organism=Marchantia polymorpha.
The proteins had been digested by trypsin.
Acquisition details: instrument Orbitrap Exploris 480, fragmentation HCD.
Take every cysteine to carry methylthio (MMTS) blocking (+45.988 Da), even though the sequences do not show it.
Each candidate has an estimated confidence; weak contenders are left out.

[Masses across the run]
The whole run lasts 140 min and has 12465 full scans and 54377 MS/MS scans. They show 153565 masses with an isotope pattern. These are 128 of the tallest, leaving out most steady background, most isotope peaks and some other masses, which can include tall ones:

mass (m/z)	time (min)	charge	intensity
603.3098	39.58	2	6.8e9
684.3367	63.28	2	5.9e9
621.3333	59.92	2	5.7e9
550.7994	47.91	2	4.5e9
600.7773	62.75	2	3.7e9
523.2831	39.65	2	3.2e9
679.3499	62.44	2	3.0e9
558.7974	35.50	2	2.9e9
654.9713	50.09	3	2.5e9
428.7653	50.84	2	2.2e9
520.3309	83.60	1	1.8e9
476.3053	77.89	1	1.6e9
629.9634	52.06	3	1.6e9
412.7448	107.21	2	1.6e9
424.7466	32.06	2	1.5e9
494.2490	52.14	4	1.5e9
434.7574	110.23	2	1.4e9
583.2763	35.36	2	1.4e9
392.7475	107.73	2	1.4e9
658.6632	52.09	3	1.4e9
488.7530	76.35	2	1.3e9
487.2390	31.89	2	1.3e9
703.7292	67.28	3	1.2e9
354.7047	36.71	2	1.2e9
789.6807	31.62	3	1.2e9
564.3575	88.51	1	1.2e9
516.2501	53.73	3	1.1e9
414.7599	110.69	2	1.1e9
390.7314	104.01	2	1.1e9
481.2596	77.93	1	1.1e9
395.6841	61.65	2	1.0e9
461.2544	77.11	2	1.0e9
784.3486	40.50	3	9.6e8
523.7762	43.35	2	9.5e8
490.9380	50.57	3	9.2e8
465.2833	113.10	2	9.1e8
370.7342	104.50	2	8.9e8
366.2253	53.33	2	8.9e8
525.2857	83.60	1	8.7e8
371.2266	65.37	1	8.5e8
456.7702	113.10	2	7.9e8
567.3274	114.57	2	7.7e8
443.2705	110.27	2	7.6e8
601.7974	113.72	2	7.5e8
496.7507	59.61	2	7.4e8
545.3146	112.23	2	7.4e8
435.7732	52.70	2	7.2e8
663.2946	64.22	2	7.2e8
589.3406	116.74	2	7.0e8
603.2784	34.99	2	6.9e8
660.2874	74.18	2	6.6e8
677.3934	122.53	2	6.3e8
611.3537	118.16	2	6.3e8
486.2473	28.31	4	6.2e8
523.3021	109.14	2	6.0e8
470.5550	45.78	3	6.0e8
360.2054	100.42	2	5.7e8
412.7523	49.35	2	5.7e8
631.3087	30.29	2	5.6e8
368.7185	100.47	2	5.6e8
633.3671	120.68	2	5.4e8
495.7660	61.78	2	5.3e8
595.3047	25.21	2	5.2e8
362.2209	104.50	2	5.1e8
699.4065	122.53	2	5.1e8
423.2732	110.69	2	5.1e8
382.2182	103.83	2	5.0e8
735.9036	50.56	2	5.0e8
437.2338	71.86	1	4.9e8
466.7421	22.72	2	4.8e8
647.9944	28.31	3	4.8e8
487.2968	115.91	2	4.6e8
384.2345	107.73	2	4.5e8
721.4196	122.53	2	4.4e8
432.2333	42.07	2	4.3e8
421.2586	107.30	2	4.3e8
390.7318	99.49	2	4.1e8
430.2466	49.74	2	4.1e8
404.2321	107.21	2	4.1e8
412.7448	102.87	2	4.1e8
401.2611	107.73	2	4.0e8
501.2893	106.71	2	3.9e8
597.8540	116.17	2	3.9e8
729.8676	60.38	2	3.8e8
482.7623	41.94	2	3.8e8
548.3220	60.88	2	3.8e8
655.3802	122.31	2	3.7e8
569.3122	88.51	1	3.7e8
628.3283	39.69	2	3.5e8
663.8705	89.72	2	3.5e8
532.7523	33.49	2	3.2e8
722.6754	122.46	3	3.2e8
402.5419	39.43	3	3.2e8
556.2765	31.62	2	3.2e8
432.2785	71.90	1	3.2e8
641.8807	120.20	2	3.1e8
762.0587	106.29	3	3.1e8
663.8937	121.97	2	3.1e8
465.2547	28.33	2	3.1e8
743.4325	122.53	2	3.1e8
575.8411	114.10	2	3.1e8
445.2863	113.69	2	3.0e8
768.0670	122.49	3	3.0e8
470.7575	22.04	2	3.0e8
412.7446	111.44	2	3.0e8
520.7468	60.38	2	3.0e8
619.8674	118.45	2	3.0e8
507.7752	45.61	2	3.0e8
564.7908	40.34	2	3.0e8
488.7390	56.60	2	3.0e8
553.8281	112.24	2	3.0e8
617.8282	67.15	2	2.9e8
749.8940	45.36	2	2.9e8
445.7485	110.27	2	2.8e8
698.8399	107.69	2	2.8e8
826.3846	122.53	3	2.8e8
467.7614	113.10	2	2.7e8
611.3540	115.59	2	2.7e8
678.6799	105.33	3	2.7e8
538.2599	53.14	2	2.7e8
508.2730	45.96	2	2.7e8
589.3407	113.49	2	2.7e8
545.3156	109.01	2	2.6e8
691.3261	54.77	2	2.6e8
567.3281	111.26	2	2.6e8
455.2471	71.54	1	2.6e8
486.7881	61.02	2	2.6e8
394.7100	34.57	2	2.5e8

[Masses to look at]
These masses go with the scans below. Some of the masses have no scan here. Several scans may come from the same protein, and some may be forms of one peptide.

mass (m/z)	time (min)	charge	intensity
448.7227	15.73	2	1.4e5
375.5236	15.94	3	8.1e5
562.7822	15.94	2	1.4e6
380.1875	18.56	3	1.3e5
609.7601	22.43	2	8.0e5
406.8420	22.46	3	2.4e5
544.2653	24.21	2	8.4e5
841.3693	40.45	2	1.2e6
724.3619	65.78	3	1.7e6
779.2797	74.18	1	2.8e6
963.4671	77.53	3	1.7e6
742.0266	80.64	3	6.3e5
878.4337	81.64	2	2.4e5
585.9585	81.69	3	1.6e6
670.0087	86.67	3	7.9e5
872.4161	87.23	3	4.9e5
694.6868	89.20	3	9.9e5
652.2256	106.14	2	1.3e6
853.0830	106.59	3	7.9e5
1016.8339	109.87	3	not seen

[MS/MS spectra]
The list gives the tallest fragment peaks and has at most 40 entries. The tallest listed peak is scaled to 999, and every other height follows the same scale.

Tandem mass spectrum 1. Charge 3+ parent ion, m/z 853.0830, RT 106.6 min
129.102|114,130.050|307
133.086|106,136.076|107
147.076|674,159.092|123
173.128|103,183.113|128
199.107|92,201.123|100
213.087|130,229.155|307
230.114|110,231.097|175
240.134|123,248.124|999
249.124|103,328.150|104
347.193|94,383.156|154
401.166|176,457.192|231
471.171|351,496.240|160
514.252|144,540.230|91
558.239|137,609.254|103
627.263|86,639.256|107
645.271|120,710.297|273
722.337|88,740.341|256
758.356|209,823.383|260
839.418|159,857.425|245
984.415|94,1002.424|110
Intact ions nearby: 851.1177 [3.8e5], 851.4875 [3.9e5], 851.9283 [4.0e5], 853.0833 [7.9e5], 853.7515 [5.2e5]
Interpretation: ETTSLPEDEPAAIPTEETSLVVTQ
Reliability: fairly high
Source protein: Uncharacterized protein (MARPO_0081s0068, A0A2R6WKH0)
Ion assignments:
ion	m/z
y_1 +Q	147.08
y_2 +T	248.12
y_3 +V	347.19
b_2 +ET	231.10
b_7	758.36
b_9 +DE	1002.42
y_1-NH3	130.05
y_2-H2O	230.11
b_2-H2O	213.09
b_4-H2O	401.17
b_5-H2O	514.25
b_7-H2O	740.34
b_9-H2O	984.42
internal SL-CO	173.13
internal SL-H2O	183.11
internal PT	199.11
internal SL	201.12
internal PAA	240.13
internal PTE	328.15
internal PTEE	457.19
internal PEDE	471.17
internal PTEET	558.24
internal PTEETS	645.27

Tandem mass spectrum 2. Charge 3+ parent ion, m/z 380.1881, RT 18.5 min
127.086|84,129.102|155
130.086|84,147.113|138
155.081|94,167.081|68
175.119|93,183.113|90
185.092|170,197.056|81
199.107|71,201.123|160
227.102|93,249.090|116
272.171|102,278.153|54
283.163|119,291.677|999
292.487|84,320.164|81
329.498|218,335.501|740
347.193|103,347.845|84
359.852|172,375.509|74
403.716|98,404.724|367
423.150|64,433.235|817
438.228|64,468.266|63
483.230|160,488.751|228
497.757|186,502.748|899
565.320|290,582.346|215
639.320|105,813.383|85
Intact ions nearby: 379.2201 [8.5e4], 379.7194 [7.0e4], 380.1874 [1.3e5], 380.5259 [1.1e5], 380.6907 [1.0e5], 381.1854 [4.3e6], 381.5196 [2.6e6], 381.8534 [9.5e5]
Interpretation: EVPSSPTHER
Reliability: low
Alternatives: SGHRM(ox)IMYK, very low
Source protein: Uncharacterized protein (MARPO_0081s0068, A0A2R6WKH0), if the peptide is right
Ion assignments for the first candidate:
ion	m/z
y_1 +R	175.12
y_5	639.32
y_5 2+	320.16
y_7 +SS	813.38
a_2	201.12

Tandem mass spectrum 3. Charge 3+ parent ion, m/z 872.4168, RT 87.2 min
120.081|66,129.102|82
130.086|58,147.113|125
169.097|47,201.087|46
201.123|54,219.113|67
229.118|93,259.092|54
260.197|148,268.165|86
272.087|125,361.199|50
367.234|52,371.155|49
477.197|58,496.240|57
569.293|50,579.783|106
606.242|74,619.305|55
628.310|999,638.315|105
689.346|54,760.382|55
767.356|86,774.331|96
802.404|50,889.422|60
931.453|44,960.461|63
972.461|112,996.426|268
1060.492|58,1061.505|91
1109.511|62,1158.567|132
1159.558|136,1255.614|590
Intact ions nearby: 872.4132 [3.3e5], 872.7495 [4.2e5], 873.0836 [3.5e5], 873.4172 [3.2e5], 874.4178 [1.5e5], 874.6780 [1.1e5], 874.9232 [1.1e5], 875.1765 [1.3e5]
Interpretation: FAEEEPAVVSDSVPPTAEAAENDIK
Reliability: high
Source protein: Uncharacterized protein (MARPO_0081s0068, A0A2R6WKH0)
Ion assignments:
ion	m/z
y_1 +K	147.11
y_2 +I	260.20
y_6	689.35
y_7 +A	760.38
y_8 +E	889.42
y_9 +A	960.46
y_10 +T	1061.51
y_11 +P	1158.57
y_11 2+	579.78
y_12 +P	1255.61
y_12 2+	628.31
b_2 +FA	219.11
b_4 +EE	477.20
b_5 +E	606.24
b_7 +PA	774.33
b_9 +VV	972.46
y_1-H2O	129.10
y_1-NH3	130.09
y_12-H2O 2+	619.31
internal PA	169.10
internal AE	201.09
internal DI-CO	201.12
internal DI	229.12
internal EE	259.09
internal PAV	268.17
internal PAVV	367.23
internal PPTAE	496.24
internal PAVVSD	569.29
immonium F	120.08

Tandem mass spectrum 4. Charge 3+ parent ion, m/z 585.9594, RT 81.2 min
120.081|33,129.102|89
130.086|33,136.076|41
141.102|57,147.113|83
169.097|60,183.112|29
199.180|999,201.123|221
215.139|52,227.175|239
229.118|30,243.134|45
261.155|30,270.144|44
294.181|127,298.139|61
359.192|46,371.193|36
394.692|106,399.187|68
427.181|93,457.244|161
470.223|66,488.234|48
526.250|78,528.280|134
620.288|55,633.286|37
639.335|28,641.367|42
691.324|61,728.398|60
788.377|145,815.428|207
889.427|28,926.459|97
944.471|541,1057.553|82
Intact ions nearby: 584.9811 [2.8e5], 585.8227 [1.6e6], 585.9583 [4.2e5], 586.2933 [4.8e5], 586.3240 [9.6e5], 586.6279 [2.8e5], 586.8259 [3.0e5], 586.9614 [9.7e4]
Interpretation: DLPAEEVLTPATEENK
Reliability: high
Source protein: Uncharacterized protein (MARPO_0081s0068, A0A2R6WKH0)
Ion assignments:
ion	m/z
y_1 +K	147.11
y_2 +N	261.16
y_5 +TEE	620.29
y_6 +A	691.32
y_7 +P	788.38
y_7 2+	394.69
y_8 +T	889.43
b_2 +DL	229.12
b_5 +PAE	526.25
y_1-H2O	129.10
y_1-NH3	130.09
a_2	201.12
Probable second peptide in the scan: LIESSIAYFK (2+, m/z 585.82): b_2 227.18, y_2 294.18, y_3 457.24, y_4 528.28, y_5 641.37, y_6 728.40, y_7 815.43, y_8 944.47, y_9 1057.55

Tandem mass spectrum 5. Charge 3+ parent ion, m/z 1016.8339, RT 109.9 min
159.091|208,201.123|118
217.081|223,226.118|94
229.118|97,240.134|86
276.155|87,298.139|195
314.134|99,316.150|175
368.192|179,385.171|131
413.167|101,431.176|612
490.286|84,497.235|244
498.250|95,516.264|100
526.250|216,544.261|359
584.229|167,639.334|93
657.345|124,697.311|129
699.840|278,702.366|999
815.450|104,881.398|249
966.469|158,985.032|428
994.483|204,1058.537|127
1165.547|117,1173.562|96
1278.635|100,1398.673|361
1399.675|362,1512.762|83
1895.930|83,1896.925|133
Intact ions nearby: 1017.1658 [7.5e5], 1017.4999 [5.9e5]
Interpretation: DTVDILPAAQEPTADLPQDNEIPDTLEK
Reliability: fairly high
Source protein: Uncharacterized protein (MARPO_0081s0068, A0A2R6WKH0)
Ion assignments:
ion	m/z
y_2 +EK	276.16
y_4 +TL	490.29
y_6 +PD	702.37
y_7 +I	815.45
y_9 +NE	1058.54
y_10 +D	1173.56
y_12 +PQ	1398.67
y_12 2+	699.84
y_17	1895.93
b_2 +DT	217.08
b_3 +V	316.15
b_4 +D	431.18
b_5 +I	544.26
b_6 +L	657.35
b_3-H2O	298.14
b_4-H2O	413.17
b_5-H2O	526.25
b_6-H2O	639.33
a_5	516.26
internal TV	201.12
internal PQ	226.12
internal DI	229.12
internal PAA	240.13
internal PDT	314.13
internal PAAQ	368.19
internal PTAD	385.17
internal PAAQE	497.24
internal PQDNE	584.23
internal PQDNEI	697.31
y_12 M+1	1399.68
y_17 M+1	1896.93

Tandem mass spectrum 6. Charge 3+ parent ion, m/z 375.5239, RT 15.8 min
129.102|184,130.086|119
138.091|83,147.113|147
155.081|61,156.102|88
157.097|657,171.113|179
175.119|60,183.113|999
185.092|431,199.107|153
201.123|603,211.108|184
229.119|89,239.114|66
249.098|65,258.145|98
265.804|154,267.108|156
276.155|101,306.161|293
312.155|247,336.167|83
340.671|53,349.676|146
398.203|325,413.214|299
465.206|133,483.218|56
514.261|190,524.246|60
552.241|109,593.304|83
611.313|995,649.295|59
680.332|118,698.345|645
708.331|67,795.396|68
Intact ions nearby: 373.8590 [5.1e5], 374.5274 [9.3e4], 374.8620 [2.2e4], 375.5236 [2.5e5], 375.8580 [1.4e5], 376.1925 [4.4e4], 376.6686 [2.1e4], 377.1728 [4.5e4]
Interpretation: EVTPSPTHEK
Reliability: high
Source protein: Uncharacterized protein (MARPO_0081s0068, A0A2R6WKH0)
Ion assignments:
ion	m/z
y_1 +K	147.11
y_2 +E	276.16
y_3 +H	413.21
y_4 +T	514.26
y_5 2+ +P	306.16
y_6 +S	698.35
y_6 2+	349.68
y_7 +P	795.40
y_7 2+	398.20
y_7 3+	265.80
b_2 +EV	229.12
y_1-H2O	129.10
y_1-NH3	130.09
y_2-H2O	258.15
y_6-H2O	680.33
y_6-H2O 2+	340.67
b_2-H2O	211.11
b_3-H2O	312.16
a_2	201.12
internal PS-CO	157.10
internal TP-CO	171.11
internal PS	185.09
internal TP	199.11
internal TH	239.11
internal HE-H2O	249.10
internal HE	267.11
internal PTH	336.17
internal PTHE	465.21
internal PSPTHE	649.30

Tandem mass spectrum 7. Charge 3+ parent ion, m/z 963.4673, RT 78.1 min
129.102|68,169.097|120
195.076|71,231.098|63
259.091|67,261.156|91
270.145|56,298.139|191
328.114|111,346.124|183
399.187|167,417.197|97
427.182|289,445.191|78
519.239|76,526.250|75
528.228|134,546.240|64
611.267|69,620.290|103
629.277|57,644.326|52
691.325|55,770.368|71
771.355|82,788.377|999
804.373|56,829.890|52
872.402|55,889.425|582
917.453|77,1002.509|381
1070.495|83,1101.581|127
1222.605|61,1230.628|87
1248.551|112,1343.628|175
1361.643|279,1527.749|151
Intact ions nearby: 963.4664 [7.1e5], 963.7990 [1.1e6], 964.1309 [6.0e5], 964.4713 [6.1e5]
Relative to scan 4, the neutral mass is about 1132.52 Da heavier. The peaks in common include that scan's y_2, y_5, y_6, y_7 and y_8. Shifted by that mass: scan 4's b_2 to 1361.64 (b_13 here).
Interpretation: ETDVTTATADKDLPAEEVLTPATEENK
Reliability: high
Source protein: Uncharacterized protein (MARPO_0081s0068, A0A2R6WKH0)
Ion assignments:
ion	m/z
y_2 +NK	261.16
y_4 +EE	519.24
y_5 +T	620.29
y_6 +A	691.33
y_7 +P	788.38
y_8 +T	889.43
y_9 +L	1002.51
y_10 +V	1101.58
y_11 +E	1230.63
y_14 +PAE	1527.75
y_23 2+	1222.61
b_2 +ET	231.10
b_3 +D	346.12
b_4 +V	445.19
b_5 +T	546.24
b_12	1248.55
b_13 +L	1361.64
b_16 2+ +PAE	829.89
y_1-H2O	129.10
y_7-H2O	770.37
y_7-NH3	771.36
b_3-H2O	328.11
b_4-H2O	427.18
b_5-H2O	528.23
b_6-H2O	629.28
b_9-H2O	872.40
b_13-H2O	1343.63
a_4	417.20
internal PA	169.10
internal EE	259.09
internal TPA	270.15
internal PAE	298.14
internal PATE	399.19
internal PAEEV	526.25

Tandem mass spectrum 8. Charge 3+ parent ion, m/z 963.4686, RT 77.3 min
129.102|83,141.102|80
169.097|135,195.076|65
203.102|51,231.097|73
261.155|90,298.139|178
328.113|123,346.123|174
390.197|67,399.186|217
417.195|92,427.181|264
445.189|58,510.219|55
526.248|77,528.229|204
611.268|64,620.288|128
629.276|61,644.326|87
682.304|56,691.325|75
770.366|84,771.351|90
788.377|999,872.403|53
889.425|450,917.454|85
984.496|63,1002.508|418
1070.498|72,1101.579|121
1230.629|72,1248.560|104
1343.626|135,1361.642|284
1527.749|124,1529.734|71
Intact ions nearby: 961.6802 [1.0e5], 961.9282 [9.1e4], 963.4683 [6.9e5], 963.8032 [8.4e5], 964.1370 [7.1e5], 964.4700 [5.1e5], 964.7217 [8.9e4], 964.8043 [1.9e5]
Same precursor as scan 7. Recurring here: scan 7's y_5, y_6, y_7, y_8, y_9, y_10, y_11 and y_14.
Interpretation: ETDVTTATADKDLPAEEVLTPATEENK
Reliability: high
Source protein: Uncharacterized protein (MARPO_0081s0068, A0A2R6WKH0)
Ion assignments:
ion	m/z
y_2 +NK	261.16
y_3 +E	390.20
y_5 +TE	620.29
y_6 +A	691.33
y_7 +P	788.38
y_8 +T	889.43
y_9 +L	1002.51
y_10 +V	1101.58
y_11 +E	1230.63
y_14 +PAE	1527.75
b_2 +ET	231.10
b_3 +D	346.12
b_4 +V	445.19
b_12	1248.56
b_13 +L	1361.64
b_15 +PA	1529.73
y_1-H2O	129.10
y_7-H2O	770.37
y_7-NH3	771.35
y_9-H2O	984.50
b_3-H2O	328.11
b_4-H2O	427.18
b_5-H2O	528.23
b_6-H2O	629.28
b_9-H2O	872.40
b_13-H2O	1343.63
a_2	203.10
a_4	417.20
internal PA-CO	141.10
internal PA	169.10
internal PAE	298.14
internal PATE	399.19
internal PAEEV	526.25

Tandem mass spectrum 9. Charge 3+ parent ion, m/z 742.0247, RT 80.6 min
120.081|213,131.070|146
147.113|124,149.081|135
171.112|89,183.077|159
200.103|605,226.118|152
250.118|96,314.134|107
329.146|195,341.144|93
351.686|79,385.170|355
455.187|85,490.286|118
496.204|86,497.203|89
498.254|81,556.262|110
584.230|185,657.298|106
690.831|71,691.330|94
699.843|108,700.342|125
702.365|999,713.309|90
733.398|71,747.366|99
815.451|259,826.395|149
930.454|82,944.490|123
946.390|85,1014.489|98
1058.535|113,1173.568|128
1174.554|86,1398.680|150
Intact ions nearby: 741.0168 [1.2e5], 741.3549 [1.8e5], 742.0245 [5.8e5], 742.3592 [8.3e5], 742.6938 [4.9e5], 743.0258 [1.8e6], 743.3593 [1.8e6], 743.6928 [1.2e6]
Interpretation: AQEPTADLPQDNEIPDTLEK
Reliability: low
Alternatives: AQEPTADLPQDNELPDTLEK, low
Source protein: Uncharacterized protein (MARPO_0081s0068, A0A2R6WKH0)
Ion assignments for the first candidate:
ion	m/z
y_1 +K	147.11
y_4 +TLE	490.29
y_6 +PD	702.37
y_6 2+	351.69
y_7 +I	815.45
y_8 +E	944.49
y_9 +N	1058.54
y_10 +D	1173.57
y_12 +PQ	1398.68
y_12 2+	699.84
b_2 +AQ	200.10
b_3 +E	329.15
b_7	713.31
b_8 +L	826.40
y_12-H2O 2+	690.83
y_12-NH3 2+	691.33
b_2-NH3	183.08
internal PQ	226.12
internal PDT	314.13
internal PQD	341.14
internal PTAD	385.17
internal PQDN	455.19
internal PTADL	498.25
internal PDTLE	556.26
internal PQDNE	584.23
y_12 2+ M+1	700.34

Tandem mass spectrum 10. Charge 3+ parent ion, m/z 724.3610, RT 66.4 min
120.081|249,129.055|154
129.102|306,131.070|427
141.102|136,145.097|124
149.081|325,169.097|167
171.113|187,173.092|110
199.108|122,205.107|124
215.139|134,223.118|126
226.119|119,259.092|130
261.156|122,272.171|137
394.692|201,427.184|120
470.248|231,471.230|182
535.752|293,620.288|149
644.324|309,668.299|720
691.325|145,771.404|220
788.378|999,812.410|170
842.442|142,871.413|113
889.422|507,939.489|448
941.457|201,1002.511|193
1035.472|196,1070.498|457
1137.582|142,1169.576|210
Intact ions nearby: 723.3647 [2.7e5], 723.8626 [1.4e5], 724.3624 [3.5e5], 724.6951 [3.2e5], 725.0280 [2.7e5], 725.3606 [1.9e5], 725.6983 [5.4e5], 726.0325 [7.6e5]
Relative to scan 4, the neutral mass is about 415.20 Da heavier. Shared peaks include scan 4's y_2, y_5, y_6, y_7, y_7 2+ and y_8. Moved by the same mass: scan 4's b_2 to 644.32 (b_6 here), b_5 to 941.46 (b_9 here).
Interpretation: TADKDLPAEEVLTPATEENK
Reliability: high
Source protein: Uncharacterized protein (MARPO_0081s0068, A0A2R6WKH0)
Ion assignments:
ion	m/z
y_2 +NK	261.16
y_5 +TEE	620.29
y_6 +A	691.33
y_7 +P	788.38
y_7 2+	394.69
y_8 +T	889.42
y_9 +L	1002.51
b_2 +TA	173.09
b_6	644.32
b_8 +PA	812.41
b_9 +E	941.46
b_9 2+	471.23
b_10 +E	1070.50
b_10 2+	535.75
b_11 +V	1169.58
y_1-H2O	129.10
y_8-H2O	871.41
a_2	145.10
internal PA-CO	141.10
internal PA	169.10
internal TP-CO	171.11
internal TP	199.11
internal LT	215.14
internal EE	259.09
internal PAEE	427.18

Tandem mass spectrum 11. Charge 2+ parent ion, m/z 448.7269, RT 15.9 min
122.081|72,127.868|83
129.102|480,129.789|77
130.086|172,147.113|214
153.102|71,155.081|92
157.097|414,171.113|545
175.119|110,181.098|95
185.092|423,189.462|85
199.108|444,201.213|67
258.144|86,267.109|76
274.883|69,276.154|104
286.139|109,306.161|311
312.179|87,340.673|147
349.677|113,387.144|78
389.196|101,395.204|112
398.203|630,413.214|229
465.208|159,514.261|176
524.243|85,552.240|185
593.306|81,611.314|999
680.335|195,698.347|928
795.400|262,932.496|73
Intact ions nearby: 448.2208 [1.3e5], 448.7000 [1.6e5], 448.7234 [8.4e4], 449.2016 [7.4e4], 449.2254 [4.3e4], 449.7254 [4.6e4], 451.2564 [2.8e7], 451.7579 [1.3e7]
Compared with scan 6, this peptide measures about 228.11 Da lighter. Recurring here: scan 6's y_2, y_3, y_4, y_5 2+, y_6, y_6 2+, y_7 and y_7 2+.
Interpretation: TPSPTHEK
Reliability: high
Source protein: Uncharacterized protein (MARPO_0081s0068, A0A2R6WKH0)
Ion assignments:
ion	m/z
y_1 +K	147.11
y_2 +E	276.15
y_3 +H	413.21
y_4 +T	514.26
y_5 +P	611.31
y_5 2+	306.16
y_6 +S	698.35
y_6 2+	349.68
y_7 +P	795.40
y_7 2+	398.20
b_2 +TP	199.11
b_3 +S	286.14
y_1-H2O	129.10
y_1-NH3	130.09
y_3-H2O	395.20
y_5-H2O	593.31
y_6-H2O	680.34
y_6-H2O 2+	340.67
y_7-H2O 2+	389.20
b_2-H2O	181.10
a_2	171.11
a_3	258.14
internal PS-CO	157.10
internal PS	185.09
internal HE	267.11
internal PTHE	465.21

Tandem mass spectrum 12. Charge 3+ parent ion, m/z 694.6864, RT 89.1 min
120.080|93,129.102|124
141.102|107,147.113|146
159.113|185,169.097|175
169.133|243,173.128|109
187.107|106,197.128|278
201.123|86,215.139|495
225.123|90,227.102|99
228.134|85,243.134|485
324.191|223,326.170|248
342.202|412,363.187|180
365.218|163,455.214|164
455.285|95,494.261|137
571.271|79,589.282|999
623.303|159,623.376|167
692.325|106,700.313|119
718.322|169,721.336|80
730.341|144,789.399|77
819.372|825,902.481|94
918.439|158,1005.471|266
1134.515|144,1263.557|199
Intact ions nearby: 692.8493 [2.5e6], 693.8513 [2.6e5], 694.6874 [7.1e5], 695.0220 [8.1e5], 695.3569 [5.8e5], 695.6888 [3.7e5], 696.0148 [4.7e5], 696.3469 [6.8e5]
Interpretation: EIVLPAPVEESVTEPESEK
Reliability: high
Source protein: Uncharacterized protein (MARPO_0081s0068, A0A2R6WKH0)
Ion assignments:
ion	m/z
y_1 +K	147.11
y_3 +SE	363.19
y_5 +PE	589.28
y_6 +E	718.32
y_7 +T	819.37
y_8 +V	918.44
y_9 +S	1005.47
y_10 +E	1134.52
y_11 +E	1263.56
y_13 2+ +PV	730.34
b_2 +EI	243.13
b_3 +V	342.20
b_4 +L	455.29
b_6 +PA	623.38
y_1-H2O	129.10
y_5-H2O	571.27
y_6-H2O	700.31
y_13-H2O 2+	721.34
b_2-H2O	225.12
b_3-H2O	324.19
a_2	215.14
internal PA-CO	141.10
internal SV-CO	159.11
internal PA	169.10
internal PV-CO	169.13
internal VT-CO	173.13
internal SV	187.11
internal PV	197.13
internal VT	201.12
internal EP	227.10
internal PVE	326.17
internal PAPV	365.22
internal PVEE	455.21
internal PAPVE	494.26
internal PAPVEE	623.30

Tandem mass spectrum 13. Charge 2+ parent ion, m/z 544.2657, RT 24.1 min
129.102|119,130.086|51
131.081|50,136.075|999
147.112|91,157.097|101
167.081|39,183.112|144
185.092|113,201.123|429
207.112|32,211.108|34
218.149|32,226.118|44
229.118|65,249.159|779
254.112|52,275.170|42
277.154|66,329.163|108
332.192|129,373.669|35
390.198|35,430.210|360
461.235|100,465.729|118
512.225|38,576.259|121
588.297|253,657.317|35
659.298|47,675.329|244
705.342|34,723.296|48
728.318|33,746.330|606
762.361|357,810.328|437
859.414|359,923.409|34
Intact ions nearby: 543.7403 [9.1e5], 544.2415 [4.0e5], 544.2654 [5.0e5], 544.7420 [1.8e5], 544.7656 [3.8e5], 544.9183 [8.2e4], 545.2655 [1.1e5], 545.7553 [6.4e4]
Interpretation: EVPSSPTNEK
Reliability: high
Source protein: Uncharacterized protein (MARPO_0081s0068, A0A2R6WKH0)
Ion assignments:
ion	m/z
y_1 +K	147.11
y_3 +NE	390.20
y_5 +PT	588.30
y_6 +S	675.33
y_7 +S	762.36
y_8 +P	859.41
y_8 2+	430.21
b_2 +EV	229.12
y_1-H2O	129.10
y_1-NH3	130.09
y_6-H2O	657.32
y_6-H2O 2+	329.16
b_2-H2O	211.11
b_9-H2O	923.41
a_2	201.12
Probable second peptide in the scan: YISM(ox)DEGGAK (2+, m/z 543.74): y_2 218.15, y_3 275.17, b_2 277.15, y_4 332.19, y_5 461.24, y_6 576.26, y_7 723.30, y_8 810.33

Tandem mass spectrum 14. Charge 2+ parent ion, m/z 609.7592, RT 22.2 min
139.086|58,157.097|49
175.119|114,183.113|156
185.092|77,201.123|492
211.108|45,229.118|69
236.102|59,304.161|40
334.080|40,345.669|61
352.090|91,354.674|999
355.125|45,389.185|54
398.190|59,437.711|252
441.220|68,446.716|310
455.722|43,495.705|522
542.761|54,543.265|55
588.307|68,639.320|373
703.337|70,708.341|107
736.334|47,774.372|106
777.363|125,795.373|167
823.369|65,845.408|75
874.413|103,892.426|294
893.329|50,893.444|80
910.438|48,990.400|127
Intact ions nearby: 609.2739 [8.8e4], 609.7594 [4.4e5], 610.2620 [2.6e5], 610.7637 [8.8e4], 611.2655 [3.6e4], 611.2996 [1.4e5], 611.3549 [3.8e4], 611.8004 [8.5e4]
Interpretation: EVPSS(ph)PTHER
Reliability: high
Source protein: Uncharacterized protein (MARPO_0081s0068, A0A2R6WKH0)
Ion assignments:
ion	m/z
y_1 +R	175.12
y_2 +E	304.16
y_3 +H	441.22
y_5 +PT	639.32
y_8 +PSS(ph)	990.40
y_8 2+	495.71
b_2 +EV	229.12
y_6-H3PO4	708.34
y_6-H3PO4 2+	354.67
y_7-H3PO4	795.37
y_7-H3PO4 2+	398.19
y_8-H3PO4	892.43
y_8-H3PO4 2+	446.72
b_2-H2O	211.11
a_2	201.12
internal PS-CO	157.10
internal PS	185.09
internal PSS(ph)-H2O	334.08
internal PSS(ph)	352.09

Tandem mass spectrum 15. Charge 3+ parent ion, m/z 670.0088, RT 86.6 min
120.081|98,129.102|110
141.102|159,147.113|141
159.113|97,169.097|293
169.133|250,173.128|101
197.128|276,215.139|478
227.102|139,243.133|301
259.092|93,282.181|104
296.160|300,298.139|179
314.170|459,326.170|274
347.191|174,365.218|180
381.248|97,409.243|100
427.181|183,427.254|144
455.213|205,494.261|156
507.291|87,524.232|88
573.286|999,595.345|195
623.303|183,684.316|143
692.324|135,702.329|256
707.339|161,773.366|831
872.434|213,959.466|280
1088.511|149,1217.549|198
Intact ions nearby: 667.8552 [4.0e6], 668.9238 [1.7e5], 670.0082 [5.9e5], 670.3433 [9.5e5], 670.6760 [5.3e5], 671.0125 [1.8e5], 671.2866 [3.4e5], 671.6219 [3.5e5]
Interpretation: EIALPAPVEESVAEPEAEK
Reliability: high
Source protein: Uncharacterized protein (MARPO_0081s0068, A0A2R6WKH0)
Ion assignments:
ion	m/z
y_1 +K	147.11
y_3 +AE	347.19
y_5 +PE	573.29
y_6 +E	702.33
y_7 +A	773.37
y_8 +V	872.43
y_9 +S	959.47
y_10 +E	1088.51
y_11 +E	1217.55
y_13 2+ +PV	707.34
b_2 +EI	243.13
b_3 +A	314.17
b_4 +L	427.25
b_6 +PA	595.35
y_1-H2O	129.10
y_6-H2O	684.32
b_3-H2O	296.16
b_4-H2O	409.24
a_2	215.14
internal PA-CO	141.10
internal PA	169.10
internal PV-CO	169.13
internal PV	197.13
internal EP	227.10
internal EE	259.09
internal ALP	282.18
internal AEP	298.14
internal PVE	326.17
internal PAPV	365.22
internal AEPE	427.18
internal PVEE	455.21
internal PAPVE	494.26
internal PAPVEE	623.30

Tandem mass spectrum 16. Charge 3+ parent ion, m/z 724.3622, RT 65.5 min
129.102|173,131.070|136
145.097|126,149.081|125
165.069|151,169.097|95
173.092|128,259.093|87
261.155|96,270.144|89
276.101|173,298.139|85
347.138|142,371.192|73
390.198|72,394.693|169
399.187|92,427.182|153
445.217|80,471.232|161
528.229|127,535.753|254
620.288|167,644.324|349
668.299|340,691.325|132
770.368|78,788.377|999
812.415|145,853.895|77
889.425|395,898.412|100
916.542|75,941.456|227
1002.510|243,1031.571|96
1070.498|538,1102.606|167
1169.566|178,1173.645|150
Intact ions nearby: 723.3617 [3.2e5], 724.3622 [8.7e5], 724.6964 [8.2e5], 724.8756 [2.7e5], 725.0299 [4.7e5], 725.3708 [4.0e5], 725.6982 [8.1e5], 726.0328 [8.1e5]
Same precursor as scan 10. Shared peaks include scan 10's b_11, y_2, y_5, y_6, y_7, y_7 2+, y_8 and y_9.
Interpretation: TADKDLPAEEVLTPATEENK
Reliability: high
Source protein: Uncharacterized protein (MARPO_0081s0068, A0A2R6WKH0)
Ion assignments:
ion	m/z
y_2 +NK	261.16
y_3 +E	390.20
y_5 +TE	620.29
y_6 +A	691.33
y_7 +P	788.38
y_7 2+	394.69
y_8 +T	889.43
y_8 2+	445.22
y_9 +L	1002.51
b_2 +TA	173.09
b_6	644.32
b_7 2+ +P	371.19
b_8 +A	812.42
b_9 +E	941.46
b_9 2+	471.23
b_10 +E	1070.50
b_10 2+	535.75
b_11 +V	1169.57
y_1-H2O	129.10
y_7-H2O	770.37
b_4-NH3	399.19
a_2	145.10
internal PA	169.10
internal EE	259.09
internal TPA	270.14
internal PAE	298.14
internal PAEE	427.18
internal PATEE	528.23

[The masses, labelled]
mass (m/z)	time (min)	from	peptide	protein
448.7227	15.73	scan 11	TPSPTHEK	Uncharacterized protein (A0A2R6WKH0)
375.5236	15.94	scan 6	EVTPSPTHEK	Uncharacterized protein (A0A2R6WKH0)
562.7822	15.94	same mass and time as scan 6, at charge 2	EVTPSPTHEK	Uncharacterized protein (A0A2R6WKH0)
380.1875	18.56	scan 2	EVPSSPTHER (uncertain)	Uncharacterized protein (A0A2R6WKH0), if the peptide is right
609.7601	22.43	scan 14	EVPSS(ph)PTHER	Uncharacterized protein (A0A2R6WKH0)
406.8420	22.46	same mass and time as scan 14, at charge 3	EVPSS(ph)PTHER	Uncharacterized protein (A0A2R6WKH0)
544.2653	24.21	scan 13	EVPSSPTNEK	Uncharacterized protein (A0A2R6WKH0)
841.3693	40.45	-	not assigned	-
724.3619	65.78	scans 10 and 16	TADKDLPAEEVLTPATEENK	Uncharacterized protein (A0A2R6WKH0)
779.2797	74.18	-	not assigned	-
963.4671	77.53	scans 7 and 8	ETDVTTATADKDLPAEEVLTPATEENK	Uncharacterized protein (A0A2R6WKH0)
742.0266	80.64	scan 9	AQEPTADLPQDNEIPDTLEK (I or L uncertain)	Uncharacterized protein (A0A2R6WKH0)
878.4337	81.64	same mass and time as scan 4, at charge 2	DLPAEEVLTPATEENK	Uncharacterized protein (A0A2R6WKH0)
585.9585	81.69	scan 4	DLPAEEVLTPATEENK	Uncharacterized protein (A0A2R6WKH0)
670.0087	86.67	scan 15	EIALPAPVEESVAEPEAEK	Uncharacterized protein (A0A2R6WKH0)
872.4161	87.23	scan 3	FAEEEPAVVSDSVPPTAEAAENDIK	Uncharacterized protein (A0A2R6WKH0)
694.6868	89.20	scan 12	EIVLPAPVEESVTEPESEK	Uncharacterized protein (A0A2R6WKH0)
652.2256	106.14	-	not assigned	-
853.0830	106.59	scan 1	ETTSLPEDEPAAIPTEETSLVVTQ	Uncharacterized protein (A0A2R6WKH0)
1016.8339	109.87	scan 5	DTVDILPAAQEPTADLPQDNEIPDTLEK	Uncharacterized protein (A0A2R6WKH0)

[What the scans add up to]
- Scans 1, 3, 4, 5, 6, 7, 8, 9, 10, 11, 12, 13, 14, 15 and 16: 13 peptides of Uncharacterized protein (MARPO_0081s0068, A0A2R6WKH0). These scans cover residues 4218-4251, 4269-4295, 4410-4438, 4860-4912 and 4925-4953 of its 9934 residues. Scan 2 may belong here too.